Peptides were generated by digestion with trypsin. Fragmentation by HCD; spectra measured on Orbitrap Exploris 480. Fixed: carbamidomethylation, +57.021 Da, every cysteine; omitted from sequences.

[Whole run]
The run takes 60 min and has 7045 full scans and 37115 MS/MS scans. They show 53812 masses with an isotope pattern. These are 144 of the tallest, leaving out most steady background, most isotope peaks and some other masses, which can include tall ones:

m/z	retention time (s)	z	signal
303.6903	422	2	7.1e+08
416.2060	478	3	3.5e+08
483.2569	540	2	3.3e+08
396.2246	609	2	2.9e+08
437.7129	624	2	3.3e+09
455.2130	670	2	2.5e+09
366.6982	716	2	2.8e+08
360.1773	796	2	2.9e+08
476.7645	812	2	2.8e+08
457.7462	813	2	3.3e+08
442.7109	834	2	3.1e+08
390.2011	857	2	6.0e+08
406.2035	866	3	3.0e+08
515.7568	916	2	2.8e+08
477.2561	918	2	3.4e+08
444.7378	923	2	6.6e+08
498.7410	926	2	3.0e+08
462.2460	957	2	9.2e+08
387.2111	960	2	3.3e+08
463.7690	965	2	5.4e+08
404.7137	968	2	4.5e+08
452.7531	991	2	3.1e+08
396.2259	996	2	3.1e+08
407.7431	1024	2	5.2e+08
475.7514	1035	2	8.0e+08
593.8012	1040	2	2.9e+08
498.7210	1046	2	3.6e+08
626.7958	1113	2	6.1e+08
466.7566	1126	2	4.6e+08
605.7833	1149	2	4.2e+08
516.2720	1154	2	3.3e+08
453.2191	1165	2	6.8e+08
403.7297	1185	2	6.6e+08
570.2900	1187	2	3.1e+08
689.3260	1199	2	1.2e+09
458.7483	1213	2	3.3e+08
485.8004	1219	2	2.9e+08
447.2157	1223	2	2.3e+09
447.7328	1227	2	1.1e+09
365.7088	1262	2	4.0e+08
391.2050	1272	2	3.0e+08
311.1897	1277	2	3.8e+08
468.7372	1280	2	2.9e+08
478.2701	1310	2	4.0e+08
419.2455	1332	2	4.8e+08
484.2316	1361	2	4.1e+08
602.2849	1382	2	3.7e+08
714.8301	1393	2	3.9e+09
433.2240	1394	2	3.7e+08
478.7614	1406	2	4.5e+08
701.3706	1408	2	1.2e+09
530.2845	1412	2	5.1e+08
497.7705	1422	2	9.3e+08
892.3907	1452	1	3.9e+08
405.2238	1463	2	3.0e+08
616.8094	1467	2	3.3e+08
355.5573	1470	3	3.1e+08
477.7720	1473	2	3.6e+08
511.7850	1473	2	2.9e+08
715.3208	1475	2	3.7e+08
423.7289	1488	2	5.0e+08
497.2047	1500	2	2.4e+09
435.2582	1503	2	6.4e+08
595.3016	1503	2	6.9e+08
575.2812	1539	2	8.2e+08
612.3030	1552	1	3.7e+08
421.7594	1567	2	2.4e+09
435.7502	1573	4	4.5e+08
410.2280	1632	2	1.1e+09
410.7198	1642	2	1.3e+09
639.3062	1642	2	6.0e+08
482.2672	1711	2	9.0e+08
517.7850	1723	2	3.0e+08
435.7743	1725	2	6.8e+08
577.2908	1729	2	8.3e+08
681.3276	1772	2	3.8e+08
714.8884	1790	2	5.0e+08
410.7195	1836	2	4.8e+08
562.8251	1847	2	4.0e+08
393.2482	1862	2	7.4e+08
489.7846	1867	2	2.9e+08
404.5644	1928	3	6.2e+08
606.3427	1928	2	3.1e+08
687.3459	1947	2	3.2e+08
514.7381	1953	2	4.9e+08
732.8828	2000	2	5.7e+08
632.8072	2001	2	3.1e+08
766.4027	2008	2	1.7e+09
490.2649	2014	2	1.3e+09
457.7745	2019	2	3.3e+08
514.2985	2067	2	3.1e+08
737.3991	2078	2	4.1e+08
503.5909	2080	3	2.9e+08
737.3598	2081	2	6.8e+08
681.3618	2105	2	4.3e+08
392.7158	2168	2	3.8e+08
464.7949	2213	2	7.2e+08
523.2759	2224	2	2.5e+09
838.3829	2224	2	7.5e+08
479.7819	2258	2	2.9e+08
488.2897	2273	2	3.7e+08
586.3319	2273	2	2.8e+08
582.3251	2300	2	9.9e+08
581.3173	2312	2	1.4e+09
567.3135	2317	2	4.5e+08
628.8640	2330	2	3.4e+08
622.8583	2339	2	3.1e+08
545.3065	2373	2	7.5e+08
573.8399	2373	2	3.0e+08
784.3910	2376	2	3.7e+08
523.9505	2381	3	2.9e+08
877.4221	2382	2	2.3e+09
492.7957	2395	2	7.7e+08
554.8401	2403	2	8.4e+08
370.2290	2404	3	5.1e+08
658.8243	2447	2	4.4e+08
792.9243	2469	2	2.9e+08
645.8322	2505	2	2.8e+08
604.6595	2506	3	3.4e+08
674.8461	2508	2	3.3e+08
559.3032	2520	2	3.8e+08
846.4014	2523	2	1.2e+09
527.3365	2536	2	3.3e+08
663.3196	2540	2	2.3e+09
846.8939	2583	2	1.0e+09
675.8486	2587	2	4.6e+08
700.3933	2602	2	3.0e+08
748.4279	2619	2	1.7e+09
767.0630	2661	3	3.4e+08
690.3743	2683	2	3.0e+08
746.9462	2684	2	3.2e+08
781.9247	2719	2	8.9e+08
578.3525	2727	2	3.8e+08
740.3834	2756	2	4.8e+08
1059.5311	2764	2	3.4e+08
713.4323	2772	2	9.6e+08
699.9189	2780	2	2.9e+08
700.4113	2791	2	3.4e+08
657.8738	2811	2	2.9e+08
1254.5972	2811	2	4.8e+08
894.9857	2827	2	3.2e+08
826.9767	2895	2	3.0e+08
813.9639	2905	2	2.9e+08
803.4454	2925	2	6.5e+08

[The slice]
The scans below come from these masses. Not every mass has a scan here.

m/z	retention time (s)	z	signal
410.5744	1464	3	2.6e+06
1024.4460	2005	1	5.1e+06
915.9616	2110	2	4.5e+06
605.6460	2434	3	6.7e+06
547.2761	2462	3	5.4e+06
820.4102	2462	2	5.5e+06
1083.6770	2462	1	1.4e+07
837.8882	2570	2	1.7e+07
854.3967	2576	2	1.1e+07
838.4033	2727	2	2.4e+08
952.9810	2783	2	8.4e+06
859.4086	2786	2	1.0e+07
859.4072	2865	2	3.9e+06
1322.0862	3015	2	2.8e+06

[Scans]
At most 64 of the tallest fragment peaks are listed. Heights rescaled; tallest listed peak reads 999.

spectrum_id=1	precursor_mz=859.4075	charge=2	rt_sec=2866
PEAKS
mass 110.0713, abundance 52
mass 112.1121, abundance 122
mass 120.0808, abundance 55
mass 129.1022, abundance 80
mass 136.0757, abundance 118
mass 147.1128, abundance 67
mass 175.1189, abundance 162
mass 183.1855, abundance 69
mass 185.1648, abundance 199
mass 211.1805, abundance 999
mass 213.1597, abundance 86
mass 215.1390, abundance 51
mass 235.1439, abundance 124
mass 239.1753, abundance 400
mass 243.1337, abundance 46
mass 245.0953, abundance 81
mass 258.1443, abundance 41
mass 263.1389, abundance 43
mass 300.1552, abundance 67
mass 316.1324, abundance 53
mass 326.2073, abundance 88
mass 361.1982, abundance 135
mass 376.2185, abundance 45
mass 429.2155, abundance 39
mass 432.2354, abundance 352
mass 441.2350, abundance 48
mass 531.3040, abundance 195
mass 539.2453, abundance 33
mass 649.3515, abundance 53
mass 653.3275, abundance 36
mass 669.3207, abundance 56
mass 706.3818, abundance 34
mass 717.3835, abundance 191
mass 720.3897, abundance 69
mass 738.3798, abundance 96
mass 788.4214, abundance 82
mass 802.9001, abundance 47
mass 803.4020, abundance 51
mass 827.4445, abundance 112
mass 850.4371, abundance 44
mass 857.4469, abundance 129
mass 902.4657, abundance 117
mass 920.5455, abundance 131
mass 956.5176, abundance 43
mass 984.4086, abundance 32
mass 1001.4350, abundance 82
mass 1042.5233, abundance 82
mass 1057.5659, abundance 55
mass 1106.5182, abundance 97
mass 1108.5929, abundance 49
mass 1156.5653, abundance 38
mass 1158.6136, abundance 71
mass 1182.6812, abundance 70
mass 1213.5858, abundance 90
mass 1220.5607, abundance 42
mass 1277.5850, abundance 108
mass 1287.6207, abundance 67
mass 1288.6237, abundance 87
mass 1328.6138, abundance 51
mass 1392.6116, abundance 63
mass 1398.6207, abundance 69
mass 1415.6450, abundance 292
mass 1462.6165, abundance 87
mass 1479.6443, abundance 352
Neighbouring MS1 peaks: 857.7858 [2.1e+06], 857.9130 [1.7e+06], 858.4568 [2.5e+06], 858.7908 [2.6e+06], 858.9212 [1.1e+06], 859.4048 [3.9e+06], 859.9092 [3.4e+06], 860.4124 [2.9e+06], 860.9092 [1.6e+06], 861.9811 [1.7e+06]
Assigned peaks: y1 (175.1189); y2 (361.1982); y3 (432.2354); y4 (531.3040); y5 (717.3835); y6 (788.4214); y7 (902.4657); y9 (1106.5182); y10 (1220.5607); y11 (1277.5850); y12 (1392.6116); y13 (1479.6443); b2 (239.1753); b3 (326.2073); b4 (441.2350); b7 (669.3207); b10 (1001.4350); y9-CH4SO (1042.5233); y10-CH4SO (1156.5653); y11-CH4SO (1213.5858); y12-CH4SO (1328.6138); y13-CH4SO (1415.6450); y13-NH3 (1462.6165); b10-NH3 (984.4086); a1 (112.1121); a2 (211.1805)
Interpretation: (+26)-IVSDGNGM(ox)NAWVAWR (70%); other (30%)

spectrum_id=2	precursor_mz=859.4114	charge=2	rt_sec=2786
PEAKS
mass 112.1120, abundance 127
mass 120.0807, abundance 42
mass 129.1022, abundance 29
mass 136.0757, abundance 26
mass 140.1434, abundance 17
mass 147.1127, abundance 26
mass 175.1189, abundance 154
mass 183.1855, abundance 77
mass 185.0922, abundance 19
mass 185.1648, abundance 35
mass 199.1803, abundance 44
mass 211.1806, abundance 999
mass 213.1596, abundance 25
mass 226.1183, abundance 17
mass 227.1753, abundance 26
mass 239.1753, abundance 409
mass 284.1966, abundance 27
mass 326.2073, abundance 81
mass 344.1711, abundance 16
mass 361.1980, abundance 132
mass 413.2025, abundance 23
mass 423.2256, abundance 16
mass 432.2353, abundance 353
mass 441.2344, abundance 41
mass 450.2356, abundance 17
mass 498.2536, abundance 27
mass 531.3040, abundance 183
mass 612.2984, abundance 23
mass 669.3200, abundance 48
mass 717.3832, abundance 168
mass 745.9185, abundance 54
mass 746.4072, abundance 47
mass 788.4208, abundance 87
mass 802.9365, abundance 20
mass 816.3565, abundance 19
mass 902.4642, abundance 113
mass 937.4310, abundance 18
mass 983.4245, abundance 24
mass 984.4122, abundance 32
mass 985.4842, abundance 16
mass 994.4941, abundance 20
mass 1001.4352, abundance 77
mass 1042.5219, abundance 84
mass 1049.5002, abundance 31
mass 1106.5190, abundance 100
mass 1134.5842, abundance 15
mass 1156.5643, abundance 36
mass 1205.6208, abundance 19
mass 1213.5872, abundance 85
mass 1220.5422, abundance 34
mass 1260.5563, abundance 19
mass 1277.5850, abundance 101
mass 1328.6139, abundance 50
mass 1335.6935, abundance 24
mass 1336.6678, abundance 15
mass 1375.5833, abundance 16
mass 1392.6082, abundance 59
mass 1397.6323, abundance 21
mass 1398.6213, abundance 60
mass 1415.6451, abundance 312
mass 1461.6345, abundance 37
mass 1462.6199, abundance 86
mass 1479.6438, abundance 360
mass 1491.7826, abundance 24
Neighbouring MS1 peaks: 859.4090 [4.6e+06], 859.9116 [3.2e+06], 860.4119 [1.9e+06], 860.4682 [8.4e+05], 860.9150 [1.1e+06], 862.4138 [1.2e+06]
Assigned peaks: y1 (175.1189); y2 (361.1980); y3 (432.2353); y4 (531.3040); y5 (717.3832); y6 (788.4208); y7 (902.4642); y8 (1049.5002); y9 (1106.5190); y11 (1277.5850); y12 (1392.6082); y13 (1479.6438); b2 (239.1753); b3 (326.2073); b4 (441.2344); b5 (498.2536); b6 (612.2984); b7 (669.3200); b8 (816.3565); b10 (1001.4352); y2-NH3 (344.1711); y9-CH4SO (1042.5219); y10-CH4SO (1156.5643); y11-CH4SO (1213.5872); y11-NH3 (1260.5563); y12-CH4SO (1328.6139); y12-NH3 (1375.5833); y13-CH4SO (1415.6451); y13-H2O (1461.6345); y13-NH3 (1462.6199); b4-H2O (423.2256); b10-CH4SO (937.4310); b10-H2O (983.4245); b10-NH3 (984.4122); a1 (112.1120); a2 (211.1806)
Interpretation: (+26)-IVSDGNGM(ox)NAWVAWR (55%); other (45%)

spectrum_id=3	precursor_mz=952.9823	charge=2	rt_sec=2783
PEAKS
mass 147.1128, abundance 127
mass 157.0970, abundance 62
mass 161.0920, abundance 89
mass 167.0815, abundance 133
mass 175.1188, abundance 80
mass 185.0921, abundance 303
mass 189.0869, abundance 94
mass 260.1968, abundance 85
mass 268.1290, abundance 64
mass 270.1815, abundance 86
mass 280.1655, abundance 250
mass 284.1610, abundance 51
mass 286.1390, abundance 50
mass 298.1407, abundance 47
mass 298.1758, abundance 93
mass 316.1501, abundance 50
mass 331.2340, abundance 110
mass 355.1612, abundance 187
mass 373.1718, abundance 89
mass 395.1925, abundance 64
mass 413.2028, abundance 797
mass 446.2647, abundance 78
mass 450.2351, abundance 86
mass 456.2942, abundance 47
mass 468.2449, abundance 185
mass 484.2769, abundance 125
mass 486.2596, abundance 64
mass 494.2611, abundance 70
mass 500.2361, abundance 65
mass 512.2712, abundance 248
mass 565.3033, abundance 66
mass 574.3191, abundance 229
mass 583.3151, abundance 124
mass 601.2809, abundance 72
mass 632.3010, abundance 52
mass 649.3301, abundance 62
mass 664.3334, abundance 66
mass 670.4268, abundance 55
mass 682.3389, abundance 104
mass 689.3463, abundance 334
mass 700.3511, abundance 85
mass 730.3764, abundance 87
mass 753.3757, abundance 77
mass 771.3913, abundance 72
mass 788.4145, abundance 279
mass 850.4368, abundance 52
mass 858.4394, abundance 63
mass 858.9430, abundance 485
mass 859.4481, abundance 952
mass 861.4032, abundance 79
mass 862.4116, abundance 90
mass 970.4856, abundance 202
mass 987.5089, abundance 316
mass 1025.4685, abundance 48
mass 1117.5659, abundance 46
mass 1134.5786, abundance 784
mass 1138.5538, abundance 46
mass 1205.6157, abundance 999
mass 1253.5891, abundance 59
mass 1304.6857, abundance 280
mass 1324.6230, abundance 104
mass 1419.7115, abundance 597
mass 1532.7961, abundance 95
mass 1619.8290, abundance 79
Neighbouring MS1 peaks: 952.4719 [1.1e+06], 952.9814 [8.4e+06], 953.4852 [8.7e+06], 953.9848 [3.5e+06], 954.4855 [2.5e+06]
Assigned peaks: y1 (147.1128); y2 (260.1968); y3 (331.2340); y4 (446.2647); y5 (574.3191); y6 (689.3463); y7 (788.4145); y8 (859.4481); y9 (987.5089); y9++ (494.2611); y10 (1134.5786); y11 (1205.6157); y12 (1304.6857); y13 (1419.7115); y14 (1532.7961); y15 (1619.8290); y16++ (858.9430); b2 (189.0869); b3 (286.1390); b4 (373.1718); b5 (486.2596); b6 (601.2809); b7 (700.3511); b8 (771.3913); y9-NH3 (970.4856); y16-NH3++ (850.4368); b3-H2O (268.1290); b4-H2O (355.1612); b5-H2O (468.2449); b7-H2O (682.3389); b8-H2O (753.3757); a2 (161.0920); SP-CO internal (157.0970); SP-H2O internal (167.0815); SP internal (185.0921); PSI-H2O internal (280.1655); SID-H2O internal (298.1407); PSI internal (298.1758); SID internal (316.1501); PSID internal (413.2028); PSIDV internal (512.2712)
Interpretation: TSPSIDVAFQAVDQDALK (99%)

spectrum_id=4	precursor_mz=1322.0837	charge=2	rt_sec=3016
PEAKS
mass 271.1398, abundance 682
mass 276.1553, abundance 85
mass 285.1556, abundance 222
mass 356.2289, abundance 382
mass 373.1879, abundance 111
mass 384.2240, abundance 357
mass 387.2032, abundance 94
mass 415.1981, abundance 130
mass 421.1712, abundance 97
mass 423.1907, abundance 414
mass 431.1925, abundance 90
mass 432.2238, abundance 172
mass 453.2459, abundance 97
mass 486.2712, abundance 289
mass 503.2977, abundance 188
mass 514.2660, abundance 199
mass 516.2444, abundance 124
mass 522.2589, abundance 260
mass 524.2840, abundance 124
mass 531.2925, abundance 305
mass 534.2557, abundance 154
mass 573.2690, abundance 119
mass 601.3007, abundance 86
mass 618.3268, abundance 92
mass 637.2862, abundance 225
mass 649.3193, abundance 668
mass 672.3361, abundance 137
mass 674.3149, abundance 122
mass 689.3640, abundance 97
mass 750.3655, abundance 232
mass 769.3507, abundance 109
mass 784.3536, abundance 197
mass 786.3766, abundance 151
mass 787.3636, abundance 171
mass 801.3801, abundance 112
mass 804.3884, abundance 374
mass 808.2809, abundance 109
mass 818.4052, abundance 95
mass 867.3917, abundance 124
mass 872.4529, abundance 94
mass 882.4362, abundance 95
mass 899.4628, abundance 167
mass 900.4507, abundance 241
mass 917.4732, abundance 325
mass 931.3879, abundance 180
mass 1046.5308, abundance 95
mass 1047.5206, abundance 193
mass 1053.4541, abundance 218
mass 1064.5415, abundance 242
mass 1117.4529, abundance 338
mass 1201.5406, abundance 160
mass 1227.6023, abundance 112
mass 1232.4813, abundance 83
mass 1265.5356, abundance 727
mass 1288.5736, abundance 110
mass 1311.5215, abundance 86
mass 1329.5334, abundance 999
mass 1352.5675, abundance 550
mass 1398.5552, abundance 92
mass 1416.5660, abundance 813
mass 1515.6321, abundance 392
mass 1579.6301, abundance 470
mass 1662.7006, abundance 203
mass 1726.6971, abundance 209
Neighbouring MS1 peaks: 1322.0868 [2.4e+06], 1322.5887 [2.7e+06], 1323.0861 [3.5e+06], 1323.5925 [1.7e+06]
Assigned peaks: y2 (276.1553); y3 (423.1907); y4 (522.2589); y5 (637.2862); y6 (784.3536); y7 (931.3879); y9 (1117.4529); y10 (1232.4813); y11 (1329.5334); y12 (1416.5660); y13 (1579.6301); y14 (1726.6971); b3 (271.1398); b4 (384.2240); b5 (531.2925); b6 (618.3268); b7 (689.3640); b8 (804.3884); b9 (917.4732); b10 (1064.5415); b11 (1227.6023); y7-CH4SO (867.3917); y9-CH4SO (1053.4541); y11-CH4SO (1265.5356); y11-H2O (1311.5215); y12-CH4SO (1352.5675); y12-H2O (1398.5552); y13-CH4SO (1515.6321); y14-CH4SO (1662.7006); b5-NH3 (514.2660); b6-NH3 (601.3007); b7-NH3 (672.3361); b8-H2O (786.3766); b8-NH3 (787.3636); b9-H2O (899.4628); b9-NH3 (900.4507); b10-H2O (1046.5308); b10-NH3 (1047.5206); a4 (356.2289); a5 (503.2977); GNL internal (285.1556); FSAD internal (421.1712); GNLF internal (432.2238)
Interpretation: VGNLFSADLFYSPDGEM(ox)FDVM(ox)EK (99%)

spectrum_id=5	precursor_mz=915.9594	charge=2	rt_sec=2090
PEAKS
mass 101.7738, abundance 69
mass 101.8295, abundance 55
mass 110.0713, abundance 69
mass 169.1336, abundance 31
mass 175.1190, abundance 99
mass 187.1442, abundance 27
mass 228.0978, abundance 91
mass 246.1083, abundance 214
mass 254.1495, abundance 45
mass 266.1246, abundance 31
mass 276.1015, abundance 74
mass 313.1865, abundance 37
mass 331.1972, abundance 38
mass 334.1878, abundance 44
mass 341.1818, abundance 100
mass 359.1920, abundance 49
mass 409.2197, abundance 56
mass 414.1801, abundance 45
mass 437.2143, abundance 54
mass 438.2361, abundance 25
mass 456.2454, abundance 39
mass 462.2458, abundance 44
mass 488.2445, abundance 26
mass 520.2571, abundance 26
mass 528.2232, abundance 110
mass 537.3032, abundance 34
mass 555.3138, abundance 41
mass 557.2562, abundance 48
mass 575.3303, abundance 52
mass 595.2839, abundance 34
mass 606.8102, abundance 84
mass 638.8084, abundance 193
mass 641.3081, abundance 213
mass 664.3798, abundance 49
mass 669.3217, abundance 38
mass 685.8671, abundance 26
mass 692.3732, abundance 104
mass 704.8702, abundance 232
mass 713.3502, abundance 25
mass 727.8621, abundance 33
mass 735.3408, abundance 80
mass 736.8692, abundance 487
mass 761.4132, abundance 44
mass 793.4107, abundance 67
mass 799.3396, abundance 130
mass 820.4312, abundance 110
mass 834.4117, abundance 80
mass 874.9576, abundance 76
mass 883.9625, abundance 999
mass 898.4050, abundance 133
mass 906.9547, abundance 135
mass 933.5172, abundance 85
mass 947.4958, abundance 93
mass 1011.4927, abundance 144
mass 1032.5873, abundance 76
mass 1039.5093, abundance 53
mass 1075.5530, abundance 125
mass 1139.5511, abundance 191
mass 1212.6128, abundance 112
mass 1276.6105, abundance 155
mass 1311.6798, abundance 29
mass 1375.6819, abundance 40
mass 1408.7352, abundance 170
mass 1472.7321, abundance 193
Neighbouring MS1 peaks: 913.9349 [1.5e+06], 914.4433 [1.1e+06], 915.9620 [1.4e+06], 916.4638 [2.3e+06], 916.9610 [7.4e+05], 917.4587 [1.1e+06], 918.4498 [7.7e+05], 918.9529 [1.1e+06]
Assigned peaks: y1 (175.1190); y3 (409.2197); y5 (595.2839); y7 (799.3396); y8 (898.4050); y9 (1011.4927); y10 (1139.5511); y11 (1276.6105); y11++ (638.8084); y12 (1375.6819); y13 (1472.7321); y13++ (736.8692); y14++ (793.4107); b3 (246.1083); b4 (359.1920); b5 (456.2454); b6 (555.3138); b7 (692.3732); b8 (820.4312); b9 (933.5172); b10 (1032.5873); y4-H2O (520.2571); y7-CH4SO (735.3408); y8-CH4SO (834.4117); y9-CH4SO (947.4958); y10-CH4SO (1075.5530); y11-CH4SO (1212.6128); y11-CH4SO++ (606.8102); y12-CH4SO (1311.6798); y13-CH4SO (1408.7352); y13-CH4SO++ (704.8702); y13-H2O++ (727.8621); y14-CH4SO++ (761.4132); b3-H2O (228.0978); b4-H2O (341.1818); b5-H2O (438.2361); b6-H2O (537.3032); a4 (331.1972); a7 (664.3798); p-CH4SO++ (883.9625); p-H2O++ (906.9547); HQ internal (266.1246); PVH internal (334.1878); PVHQ internal (462.2458); PVHQI internal (575.3303); immonium H (110.0713)
Interpretation: SGTLPVHQIVGM(ox)GEAYR (99%)

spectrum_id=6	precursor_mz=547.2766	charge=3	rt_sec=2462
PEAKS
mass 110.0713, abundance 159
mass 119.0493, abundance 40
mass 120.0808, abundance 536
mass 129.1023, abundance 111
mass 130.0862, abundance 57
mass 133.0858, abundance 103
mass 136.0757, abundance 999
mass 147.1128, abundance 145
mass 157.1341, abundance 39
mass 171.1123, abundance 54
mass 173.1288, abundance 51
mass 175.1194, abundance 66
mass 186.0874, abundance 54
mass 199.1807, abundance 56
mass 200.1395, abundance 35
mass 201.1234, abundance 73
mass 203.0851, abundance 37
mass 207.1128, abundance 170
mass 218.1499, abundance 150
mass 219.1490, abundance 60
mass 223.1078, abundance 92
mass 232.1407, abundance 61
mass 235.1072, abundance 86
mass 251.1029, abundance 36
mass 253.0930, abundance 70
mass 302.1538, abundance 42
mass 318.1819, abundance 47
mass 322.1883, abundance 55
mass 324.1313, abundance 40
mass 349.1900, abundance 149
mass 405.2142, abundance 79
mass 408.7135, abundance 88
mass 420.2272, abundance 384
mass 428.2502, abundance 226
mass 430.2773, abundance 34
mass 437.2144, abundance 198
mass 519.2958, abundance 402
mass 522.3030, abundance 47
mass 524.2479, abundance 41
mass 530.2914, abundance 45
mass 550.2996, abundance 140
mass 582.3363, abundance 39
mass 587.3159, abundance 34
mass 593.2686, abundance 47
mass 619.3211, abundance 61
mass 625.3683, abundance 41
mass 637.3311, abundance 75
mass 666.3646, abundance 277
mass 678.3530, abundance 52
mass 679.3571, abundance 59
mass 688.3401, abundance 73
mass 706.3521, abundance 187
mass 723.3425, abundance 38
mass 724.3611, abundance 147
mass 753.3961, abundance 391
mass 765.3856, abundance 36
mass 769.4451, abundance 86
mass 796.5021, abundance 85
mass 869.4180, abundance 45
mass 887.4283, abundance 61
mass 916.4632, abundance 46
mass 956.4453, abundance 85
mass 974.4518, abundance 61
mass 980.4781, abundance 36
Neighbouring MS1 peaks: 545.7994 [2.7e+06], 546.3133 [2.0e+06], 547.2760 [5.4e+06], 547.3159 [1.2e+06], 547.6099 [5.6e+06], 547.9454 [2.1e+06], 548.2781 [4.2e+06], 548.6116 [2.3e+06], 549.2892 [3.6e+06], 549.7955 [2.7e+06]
Assigned peaks: y1 (147.1128); y2 (218.1499); y3 (349.1900); y4 (420.2272); y5 (519.2958); y6 (666.3646); y7 (753.3961); y8 (916.4632); b3 (322.1883); b4 (437.2144); b5 (550.2996); b6 (637.3311); b7 (724.3611); b8 (887.4283); b9 (974.4518); y1-H2O (129.1023); y1-NH3 (130.0862); y2-H2O (200.1395); y2-NH3 (201.1234); b6-H2O (619.3211); b7-H2O (706.3521); b8-H2O (869.4180); b9-H2O (956.4453); a2 (157.1341); a5 (522.3030); VA internal (171.1123); AM internal (203.0851); SF-CO internal (207.1128); SY-CO internal (223.1078); SF internal (235.1072); SY internal (251.1029); HD internal (253.0930); VAM internal (302.1538); FVA internal (318.1819); AHD internal (324.1313); SFVA internal (405.2142); immonium H (110.0713); immonium F (120.0808); immonium Y (136.0757)
Interpretation: IAHDISSYSFVAMAK (99%)

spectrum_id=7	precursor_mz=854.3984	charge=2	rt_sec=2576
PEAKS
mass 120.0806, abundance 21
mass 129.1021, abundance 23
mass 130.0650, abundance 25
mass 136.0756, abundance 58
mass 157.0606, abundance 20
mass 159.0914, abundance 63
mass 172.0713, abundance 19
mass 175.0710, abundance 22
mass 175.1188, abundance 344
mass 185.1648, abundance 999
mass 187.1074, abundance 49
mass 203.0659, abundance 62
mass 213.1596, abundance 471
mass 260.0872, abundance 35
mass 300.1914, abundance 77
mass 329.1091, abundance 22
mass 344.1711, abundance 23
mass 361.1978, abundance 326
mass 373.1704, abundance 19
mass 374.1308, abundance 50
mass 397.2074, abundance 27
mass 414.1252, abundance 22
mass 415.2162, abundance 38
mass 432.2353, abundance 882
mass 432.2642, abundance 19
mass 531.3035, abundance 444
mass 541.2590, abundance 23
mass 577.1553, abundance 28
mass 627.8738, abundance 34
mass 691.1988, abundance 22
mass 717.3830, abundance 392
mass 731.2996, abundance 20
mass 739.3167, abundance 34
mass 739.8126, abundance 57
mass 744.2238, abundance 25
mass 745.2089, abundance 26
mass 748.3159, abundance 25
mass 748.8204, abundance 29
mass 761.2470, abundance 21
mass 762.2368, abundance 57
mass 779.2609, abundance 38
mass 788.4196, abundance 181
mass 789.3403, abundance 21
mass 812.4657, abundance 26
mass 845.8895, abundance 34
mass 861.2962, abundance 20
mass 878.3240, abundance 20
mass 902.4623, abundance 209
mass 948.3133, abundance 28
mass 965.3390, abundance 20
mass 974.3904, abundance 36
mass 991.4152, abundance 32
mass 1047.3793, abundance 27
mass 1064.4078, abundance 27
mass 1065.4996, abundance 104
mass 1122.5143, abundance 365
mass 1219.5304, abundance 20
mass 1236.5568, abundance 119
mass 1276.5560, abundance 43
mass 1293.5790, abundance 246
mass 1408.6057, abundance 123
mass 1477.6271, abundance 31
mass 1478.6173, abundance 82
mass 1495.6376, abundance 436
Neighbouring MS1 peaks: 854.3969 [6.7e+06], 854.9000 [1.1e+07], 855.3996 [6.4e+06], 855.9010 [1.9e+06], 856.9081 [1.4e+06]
Assigned peaks: y1 (175.1188); y2 (361.1978); y3 (432.2353); y4 (531.3035); y5 (717.3830); y6 (788.4196); y7 (902.4623); y8 (1065.4996); y9 (1122.5143); y10 (1236.5568); y11 (1293.5790); y12 (1408.6057); y13 (1495.6376); y13++ (748.3159); b2 (213.1596); b3 (300.1914); b4 (415.2162); b10 (991.4152); b12 (1276.5560); y2-NH3 (344.1711); y10-NH3 (1219.5304); y13-H2O (1477.6271); y13-NH3 (1478.6173); y13-H2O++ (739.3167); y13-NH3++ (739.8126); y14-NH3++ (789.3403); b4-H2O (397.2074); b10-NH3 (974.3904); a2 (185.1648); p-NH3++ (845.8895); GN internal (172.0713); SD-CO internal (175.0710); VS internal (187.1074); SD internal (203.0659); SDG internal (260.0872); SDGN internal (374.1308); immonium W (159.0914); y13++ M+1 (748.8204)
Interpretation: IVSDGNGM(diox)NAWVAWR (90%)

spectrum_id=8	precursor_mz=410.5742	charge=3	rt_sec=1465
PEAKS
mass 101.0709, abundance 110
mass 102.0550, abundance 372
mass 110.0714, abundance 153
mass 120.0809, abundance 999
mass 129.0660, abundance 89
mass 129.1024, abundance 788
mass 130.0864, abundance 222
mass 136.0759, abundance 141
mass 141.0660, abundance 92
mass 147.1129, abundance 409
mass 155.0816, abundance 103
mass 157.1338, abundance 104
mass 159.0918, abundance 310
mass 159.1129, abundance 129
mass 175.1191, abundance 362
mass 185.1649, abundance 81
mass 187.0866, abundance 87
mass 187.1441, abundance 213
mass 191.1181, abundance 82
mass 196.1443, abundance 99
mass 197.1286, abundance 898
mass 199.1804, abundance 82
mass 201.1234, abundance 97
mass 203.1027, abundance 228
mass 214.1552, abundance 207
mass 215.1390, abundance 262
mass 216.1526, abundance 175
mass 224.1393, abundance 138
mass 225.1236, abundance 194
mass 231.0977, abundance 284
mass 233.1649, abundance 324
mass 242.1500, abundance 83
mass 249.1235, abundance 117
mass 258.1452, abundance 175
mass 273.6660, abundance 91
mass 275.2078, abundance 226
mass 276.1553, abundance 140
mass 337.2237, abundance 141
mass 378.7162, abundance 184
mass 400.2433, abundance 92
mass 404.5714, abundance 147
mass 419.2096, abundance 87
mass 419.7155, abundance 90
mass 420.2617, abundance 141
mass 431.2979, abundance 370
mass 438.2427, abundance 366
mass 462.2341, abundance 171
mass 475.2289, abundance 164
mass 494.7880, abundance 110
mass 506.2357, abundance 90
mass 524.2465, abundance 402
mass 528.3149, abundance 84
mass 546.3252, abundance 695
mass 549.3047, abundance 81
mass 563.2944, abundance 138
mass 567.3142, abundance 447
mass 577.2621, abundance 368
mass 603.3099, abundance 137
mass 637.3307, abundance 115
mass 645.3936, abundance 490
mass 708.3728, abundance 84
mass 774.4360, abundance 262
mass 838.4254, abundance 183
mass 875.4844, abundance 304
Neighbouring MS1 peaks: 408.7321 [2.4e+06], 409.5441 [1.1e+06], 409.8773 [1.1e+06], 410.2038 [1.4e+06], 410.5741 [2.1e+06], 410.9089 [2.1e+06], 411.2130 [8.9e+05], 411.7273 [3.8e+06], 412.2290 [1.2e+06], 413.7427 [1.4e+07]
Assigned peaks: y1 (147.1129); y2 (275.2078); y4 (431.2979); y4++ (216.1526); y5 (546.3252); y5++ (273.6660); y6 (645.3936); y7 (774.4360); y8 (875.4844); y8++ (438.2427); y9++ (494.7880); b2 (242.1500); y1-H2O (129.1024); y1-NH3 (130.0864); y5-H2O (528.3149); y7-H2O++ (378.7162); b2-H2O (224.1393); b2-NH3 (225.1236); b3-H2O (337.2237); b5-H2O (567.3142); b8-H2O (838.4254); a1 (101.0709); a2 (214.1552); p-H2O+++ (404.5714); immonium E (102.0550)
Interpretation: QLITEVDGVKK (99%)

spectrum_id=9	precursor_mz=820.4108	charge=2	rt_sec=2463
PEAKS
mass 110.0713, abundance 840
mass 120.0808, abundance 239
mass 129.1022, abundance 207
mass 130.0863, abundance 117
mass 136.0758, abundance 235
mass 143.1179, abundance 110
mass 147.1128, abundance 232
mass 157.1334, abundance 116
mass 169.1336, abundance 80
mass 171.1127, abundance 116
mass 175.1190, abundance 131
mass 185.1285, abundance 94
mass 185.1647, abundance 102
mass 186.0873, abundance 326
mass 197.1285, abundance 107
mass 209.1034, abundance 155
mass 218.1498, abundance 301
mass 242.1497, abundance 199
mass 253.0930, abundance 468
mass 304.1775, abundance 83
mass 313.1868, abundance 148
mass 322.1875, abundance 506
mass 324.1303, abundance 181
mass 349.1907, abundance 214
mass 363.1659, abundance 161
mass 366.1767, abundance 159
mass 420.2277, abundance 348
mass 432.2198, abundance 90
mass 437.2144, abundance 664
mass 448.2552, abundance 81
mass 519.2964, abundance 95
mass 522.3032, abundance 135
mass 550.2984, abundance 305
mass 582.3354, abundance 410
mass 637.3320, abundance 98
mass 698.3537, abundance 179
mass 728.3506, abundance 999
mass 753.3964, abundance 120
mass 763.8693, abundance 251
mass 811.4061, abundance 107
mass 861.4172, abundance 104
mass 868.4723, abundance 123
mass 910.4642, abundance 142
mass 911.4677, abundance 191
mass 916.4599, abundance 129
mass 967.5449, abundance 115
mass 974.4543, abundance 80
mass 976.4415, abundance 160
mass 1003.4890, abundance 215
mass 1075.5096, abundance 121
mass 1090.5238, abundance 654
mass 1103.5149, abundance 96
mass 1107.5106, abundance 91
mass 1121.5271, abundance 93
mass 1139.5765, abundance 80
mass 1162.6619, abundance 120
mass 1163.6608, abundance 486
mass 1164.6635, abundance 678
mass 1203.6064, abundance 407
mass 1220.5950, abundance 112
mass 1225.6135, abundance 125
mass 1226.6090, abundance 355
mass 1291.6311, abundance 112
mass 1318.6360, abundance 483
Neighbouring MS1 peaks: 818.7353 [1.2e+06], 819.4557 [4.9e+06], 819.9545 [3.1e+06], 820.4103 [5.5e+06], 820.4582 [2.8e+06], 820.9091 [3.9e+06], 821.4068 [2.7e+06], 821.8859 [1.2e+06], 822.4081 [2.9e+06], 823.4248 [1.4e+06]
Same neutral mass as scan 6, in a different charge state and at about the same time. The peaks in common include that scan's b9, y1, y2, y3, y4, y5, y7 and y8.
Assigned peaks: y1 (147.1128); y2 (218.1498); y3 (349.1907); y4 (420.2277); y5 (519.2964); y7 (753.3964); y8 (916.4599); y9 (1003.4890); y10 (1090.5238); y11 (1203.6064); y12 (1318.6360); y13++ (728.3506); y14++ (763.8693); b2 (185.1285); b3 (322.1875); b4 (437.2144); b5 (550.2984); b6 (637.3320); b9 (974.4543); b10 (1121.5271); b11 (1220.5950); b12 (1291.6311); y1-H2O (129.1022); y1-NH3 (130.0863); b3-H2O (304.1775); b10-H2O (1103.5149); a2 (157.1334); a5 (522.3032); p-H2O++ (811.4061); VA-CO internal (143.1179); VA internal (171.1127); AH internal (209.1034); HD internal (253.0930); AHD internal (324.1303); HDI internal (366.1767); immonium H (110.0713); immonium F (120.0808); immonium Y (136.0758)
Interpretation: IAHDISSYSFVAMAK (99%)
Probable second peptide in the scan: AIGAYPVVAVDPAPAAR (2+, m/z 819.46): y1 (175.1190); b3 (242.1497); b4 (313.1868); y6 (582.3354); y12 (1162.6619)

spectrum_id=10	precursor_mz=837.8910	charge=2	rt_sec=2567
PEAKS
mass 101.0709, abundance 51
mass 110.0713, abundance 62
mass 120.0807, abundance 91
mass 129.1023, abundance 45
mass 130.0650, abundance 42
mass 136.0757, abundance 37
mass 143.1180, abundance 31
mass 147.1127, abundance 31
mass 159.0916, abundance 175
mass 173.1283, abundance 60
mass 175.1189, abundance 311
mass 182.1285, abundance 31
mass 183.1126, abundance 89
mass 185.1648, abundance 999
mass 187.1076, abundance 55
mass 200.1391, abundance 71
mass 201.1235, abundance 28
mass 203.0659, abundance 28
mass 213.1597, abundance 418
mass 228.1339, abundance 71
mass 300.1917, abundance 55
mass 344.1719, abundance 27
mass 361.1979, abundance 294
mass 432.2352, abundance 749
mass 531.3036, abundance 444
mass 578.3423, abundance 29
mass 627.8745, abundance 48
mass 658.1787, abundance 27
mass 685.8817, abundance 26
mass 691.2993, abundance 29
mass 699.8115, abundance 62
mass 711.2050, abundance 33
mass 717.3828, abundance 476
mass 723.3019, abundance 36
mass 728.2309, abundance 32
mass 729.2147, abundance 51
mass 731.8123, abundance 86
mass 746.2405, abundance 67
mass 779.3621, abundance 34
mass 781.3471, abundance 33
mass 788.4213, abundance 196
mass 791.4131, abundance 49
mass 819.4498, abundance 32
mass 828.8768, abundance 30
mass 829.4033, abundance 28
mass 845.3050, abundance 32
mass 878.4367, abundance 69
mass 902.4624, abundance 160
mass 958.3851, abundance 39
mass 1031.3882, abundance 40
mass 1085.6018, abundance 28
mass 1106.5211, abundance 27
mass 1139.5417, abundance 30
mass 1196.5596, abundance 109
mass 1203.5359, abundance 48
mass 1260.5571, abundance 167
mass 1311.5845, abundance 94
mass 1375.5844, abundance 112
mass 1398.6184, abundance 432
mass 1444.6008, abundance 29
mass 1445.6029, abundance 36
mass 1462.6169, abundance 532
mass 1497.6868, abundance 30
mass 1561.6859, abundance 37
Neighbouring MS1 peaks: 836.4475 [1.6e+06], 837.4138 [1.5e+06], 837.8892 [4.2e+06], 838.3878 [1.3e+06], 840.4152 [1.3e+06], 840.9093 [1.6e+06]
Relative to scan 7, this peptide measures about 33.01 Da lighter. Recurring here: scan 7's b3, y1, y2, y3, y4, y5, y6 and y7. Shifted by that mass: scan 7's b10 to 958.3851, y10 to 1203.5359, y11 to 1260.5571, y12 to 1375.5844, y13 to 1462.6169.
Assigned peaks: y1 (175.1189); y2 (361.1979); y3 (432.2352); y4 (531.3036); y5 (717.3828); y6 (788.4213); y7 (902.4624); y9 (1106.5211); y10 (1203.5359); y11 (1260.5571); y12 (1375.5844); y13 (1462.6169); y13++ (731.8123); y14 (1561.6859); y14++ (781.3471); b2 (213.1597); b3 (300.1917); b10 (958.3851); y2-NH3 (344.1719); y10-CH4SO (1139.5417); y11-CH4SO (1196.5596); y12-CH4SO (1311.5845); y13-CH4SO (1398.6184); y13-H2O (1444.6008); y13-CH4SO++ (699.8115); y13-NH3++ (723.3019); y14-CH4SO (1497.6868); a2 (185.1648); p-H2O++ (828.8768); VS internal (187.1076); SD internal (203.0659); immonium W (159.0916); y13-H2O M+1 (1445.6029)
Interpretation: IVSDGN(-nh3)GM(ox)NAWVAWR (75%); other (25%)

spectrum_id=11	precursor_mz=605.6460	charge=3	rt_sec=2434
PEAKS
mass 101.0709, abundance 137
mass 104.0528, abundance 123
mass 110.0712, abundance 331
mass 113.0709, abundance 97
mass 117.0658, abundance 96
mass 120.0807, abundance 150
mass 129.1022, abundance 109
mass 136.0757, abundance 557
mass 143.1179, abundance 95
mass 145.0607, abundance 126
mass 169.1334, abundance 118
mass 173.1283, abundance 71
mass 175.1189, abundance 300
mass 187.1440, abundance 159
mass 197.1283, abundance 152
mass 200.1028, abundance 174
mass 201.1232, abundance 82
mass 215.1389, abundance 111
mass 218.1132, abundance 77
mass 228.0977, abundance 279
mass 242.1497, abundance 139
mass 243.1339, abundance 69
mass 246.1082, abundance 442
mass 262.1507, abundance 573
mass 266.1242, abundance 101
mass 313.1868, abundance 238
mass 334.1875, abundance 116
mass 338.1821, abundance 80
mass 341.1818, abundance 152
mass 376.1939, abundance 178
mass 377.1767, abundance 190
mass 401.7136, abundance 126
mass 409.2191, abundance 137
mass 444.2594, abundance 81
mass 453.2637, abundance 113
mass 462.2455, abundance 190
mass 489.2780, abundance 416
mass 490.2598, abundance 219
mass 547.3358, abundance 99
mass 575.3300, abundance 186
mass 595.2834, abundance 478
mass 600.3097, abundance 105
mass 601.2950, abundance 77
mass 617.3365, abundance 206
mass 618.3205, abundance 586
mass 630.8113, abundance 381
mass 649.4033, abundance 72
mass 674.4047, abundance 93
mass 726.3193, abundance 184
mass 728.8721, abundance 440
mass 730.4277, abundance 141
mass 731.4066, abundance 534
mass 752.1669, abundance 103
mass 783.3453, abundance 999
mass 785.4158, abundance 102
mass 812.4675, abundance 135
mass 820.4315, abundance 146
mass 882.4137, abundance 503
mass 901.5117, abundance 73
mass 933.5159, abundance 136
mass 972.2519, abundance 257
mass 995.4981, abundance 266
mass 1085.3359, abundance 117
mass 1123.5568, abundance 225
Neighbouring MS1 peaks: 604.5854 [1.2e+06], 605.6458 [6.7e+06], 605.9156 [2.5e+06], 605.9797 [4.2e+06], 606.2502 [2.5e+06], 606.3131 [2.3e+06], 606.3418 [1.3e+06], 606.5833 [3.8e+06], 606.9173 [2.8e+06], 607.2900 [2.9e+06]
Against scan 5, the neutral mass is about 15.99 Da lighter. The peaks in common include scan 5's b3, b8, b9, y1, y3 and y5. Shifted by that mass, divided by the ion's charge: scan 5's y7 to 783.3453, y8 to 882.4137, y9 to 995.4981, y10 to 1123.5568, y11++ to 630.8113.
Assigned peaks: y1 (175.1189); y2 (338.1821); y3 (409.2191); y5 (595.2834); y6 (726.3193); y7 (783.3453); y8 (882.4137); y9 (995.4981); y10 (1123.5568); y11++ (630.8113); y13++ (728.8721); y14++ (785.4158); b2 (145.0607); b3 (246.1082); b8 (820.4315); b9 (933.5159); b3-H2O (228.0977); b4-H2O (341.1818); b8-H2O++ (401.7136); a2 (117.0658); a3 (218.1132); PV-CO internal (169.1334); TL-CO internal (187.1440); PV internal (197.1283); TL internal (215.1389); QI internal (242.1497); HQ internal (266.1242); PVH internal (334.1875); PVHQ internal (462.2455); PVHQI internal (575.3300); immonium Q (101.0709); immonium M (104.0528); immonium H (110.0712); immonium Y (136.0757)
Interpretation: SGTLPVHQIVGMGEAYR (99%)

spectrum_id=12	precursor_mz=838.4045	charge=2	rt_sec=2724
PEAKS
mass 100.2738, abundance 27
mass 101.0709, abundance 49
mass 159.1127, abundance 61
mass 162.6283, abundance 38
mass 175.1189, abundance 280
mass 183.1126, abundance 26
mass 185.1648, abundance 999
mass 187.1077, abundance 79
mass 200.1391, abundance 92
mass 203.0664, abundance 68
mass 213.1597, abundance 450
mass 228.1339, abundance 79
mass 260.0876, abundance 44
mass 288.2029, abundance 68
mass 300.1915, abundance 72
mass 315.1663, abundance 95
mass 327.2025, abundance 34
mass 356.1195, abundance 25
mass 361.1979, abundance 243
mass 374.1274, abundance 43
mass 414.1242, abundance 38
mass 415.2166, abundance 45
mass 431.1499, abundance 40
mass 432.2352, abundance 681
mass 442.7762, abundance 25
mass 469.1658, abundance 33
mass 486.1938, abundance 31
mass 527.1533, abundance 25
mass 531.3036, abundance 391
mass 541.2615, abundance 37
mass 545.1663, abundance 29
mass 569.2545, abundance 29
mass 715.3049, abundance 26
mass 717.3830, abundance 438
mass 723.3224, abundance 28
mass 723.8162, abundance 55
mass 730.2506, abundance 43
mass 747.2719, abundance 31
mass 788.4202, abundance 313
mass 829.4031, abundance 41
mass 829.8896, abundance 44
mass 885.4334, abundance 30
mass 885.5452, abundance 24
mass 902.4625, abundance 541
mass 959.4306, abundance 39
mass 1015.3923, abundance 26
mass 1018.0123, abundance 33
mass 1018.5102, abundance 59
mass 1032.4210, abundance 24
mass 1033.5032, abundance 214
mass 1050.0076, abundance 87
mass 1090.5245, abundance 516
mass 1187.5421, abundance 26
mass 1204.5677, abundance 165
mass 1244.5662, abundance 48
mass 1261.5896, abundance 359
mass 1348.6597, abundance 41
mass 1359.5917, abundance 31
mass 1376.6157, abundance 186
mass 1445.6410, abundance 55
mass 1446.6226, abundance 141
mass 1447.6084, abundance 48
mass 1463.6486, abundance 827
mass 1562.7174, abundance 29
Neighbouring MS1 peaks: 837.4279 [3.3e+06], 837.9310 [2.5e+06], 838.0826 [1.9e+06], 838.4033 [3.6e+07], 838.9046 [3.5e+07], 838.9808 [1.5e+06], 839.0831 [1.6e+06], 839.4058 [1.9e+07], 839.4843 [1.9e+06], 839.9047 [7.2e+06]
Relative to scan 7, this peptide measures about 31.99 Da lighter. Recurring here: scan 7's b4, y1, y2, y3, y4, y5, y6 and y7. Shifted by that mass: that scan's b10 to 959.4306, b12 to 1244.5662, y8 to 1033.5032, y9 to 1090.5245, y10 to 1204.5677.
Assigned peaks: y1 (175.1189); y2 (361.1979); y3 (432.2352); y4 (531.3036); y5 (717.3830); y6 (788.4202); y7 (902.4625); y8 (1033.5032); y9 (1090.5245); y10 (1204.5677); y11 (1261.5896); y12 (1376.6157); y13 (1463.6486); y14 (1562.7174); b2 (213.1597); b3 (300.1915); b4 (415.2166); b10 (959.4306); b12 (1244.5662); y7-NH3 (885.4334); y10-NH3 (1187.5421); y12-NH3 (1359.5917); y13-H2O (1445.6410); y13-NH3 (1446.6226); y13-H2O++ (723.3224); y13-NH3++ (723.8162); b6-NH3 (569.2545); a2 (185.1648); p-H2O++ (829.4031); p-NH3++ (829.8896); VS-CO internal (159.1127); VS internal (187.1077); SD internal (203.0664); SDG internal (260.0876); SDGN internal (374.1274)
Interpretation: IVSDGNGMNAWVAWR (99%)

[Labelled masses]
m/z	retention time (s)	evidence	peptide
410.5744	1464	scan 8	QLITEVDGVKK
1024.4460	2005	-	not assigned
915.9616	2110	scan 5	SGTLPVHQIVGM(ox)GEAYR
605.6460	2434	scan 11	SGTLPVHQIVGMGEAYR
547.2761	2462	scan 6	IAHDISSYSFVAMAK
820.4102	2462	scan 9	IAHDISSYSFVAMAK
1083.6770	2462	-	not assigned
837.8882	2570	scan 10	IVSDGN(-nh3)GM(ox)NAWVAWR (uncertain)
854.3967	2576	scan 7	IVSDGNGM(diox)NAWVAWR
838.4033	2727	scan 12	IVSDGNGMNAWVAWR
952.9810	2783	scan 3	TSPSIDVAFQAVDQDALK
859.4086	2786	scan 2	(+26)-IVSDGNGM(ox)NAWVAWR (uncertain)
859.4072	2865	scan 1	(+26)-IVSDGNGM(ox)NAWVAWR (uncertain)
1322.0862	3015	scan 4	VGNLFSADLFYSPDGEM(ox)FDVM(ox)EK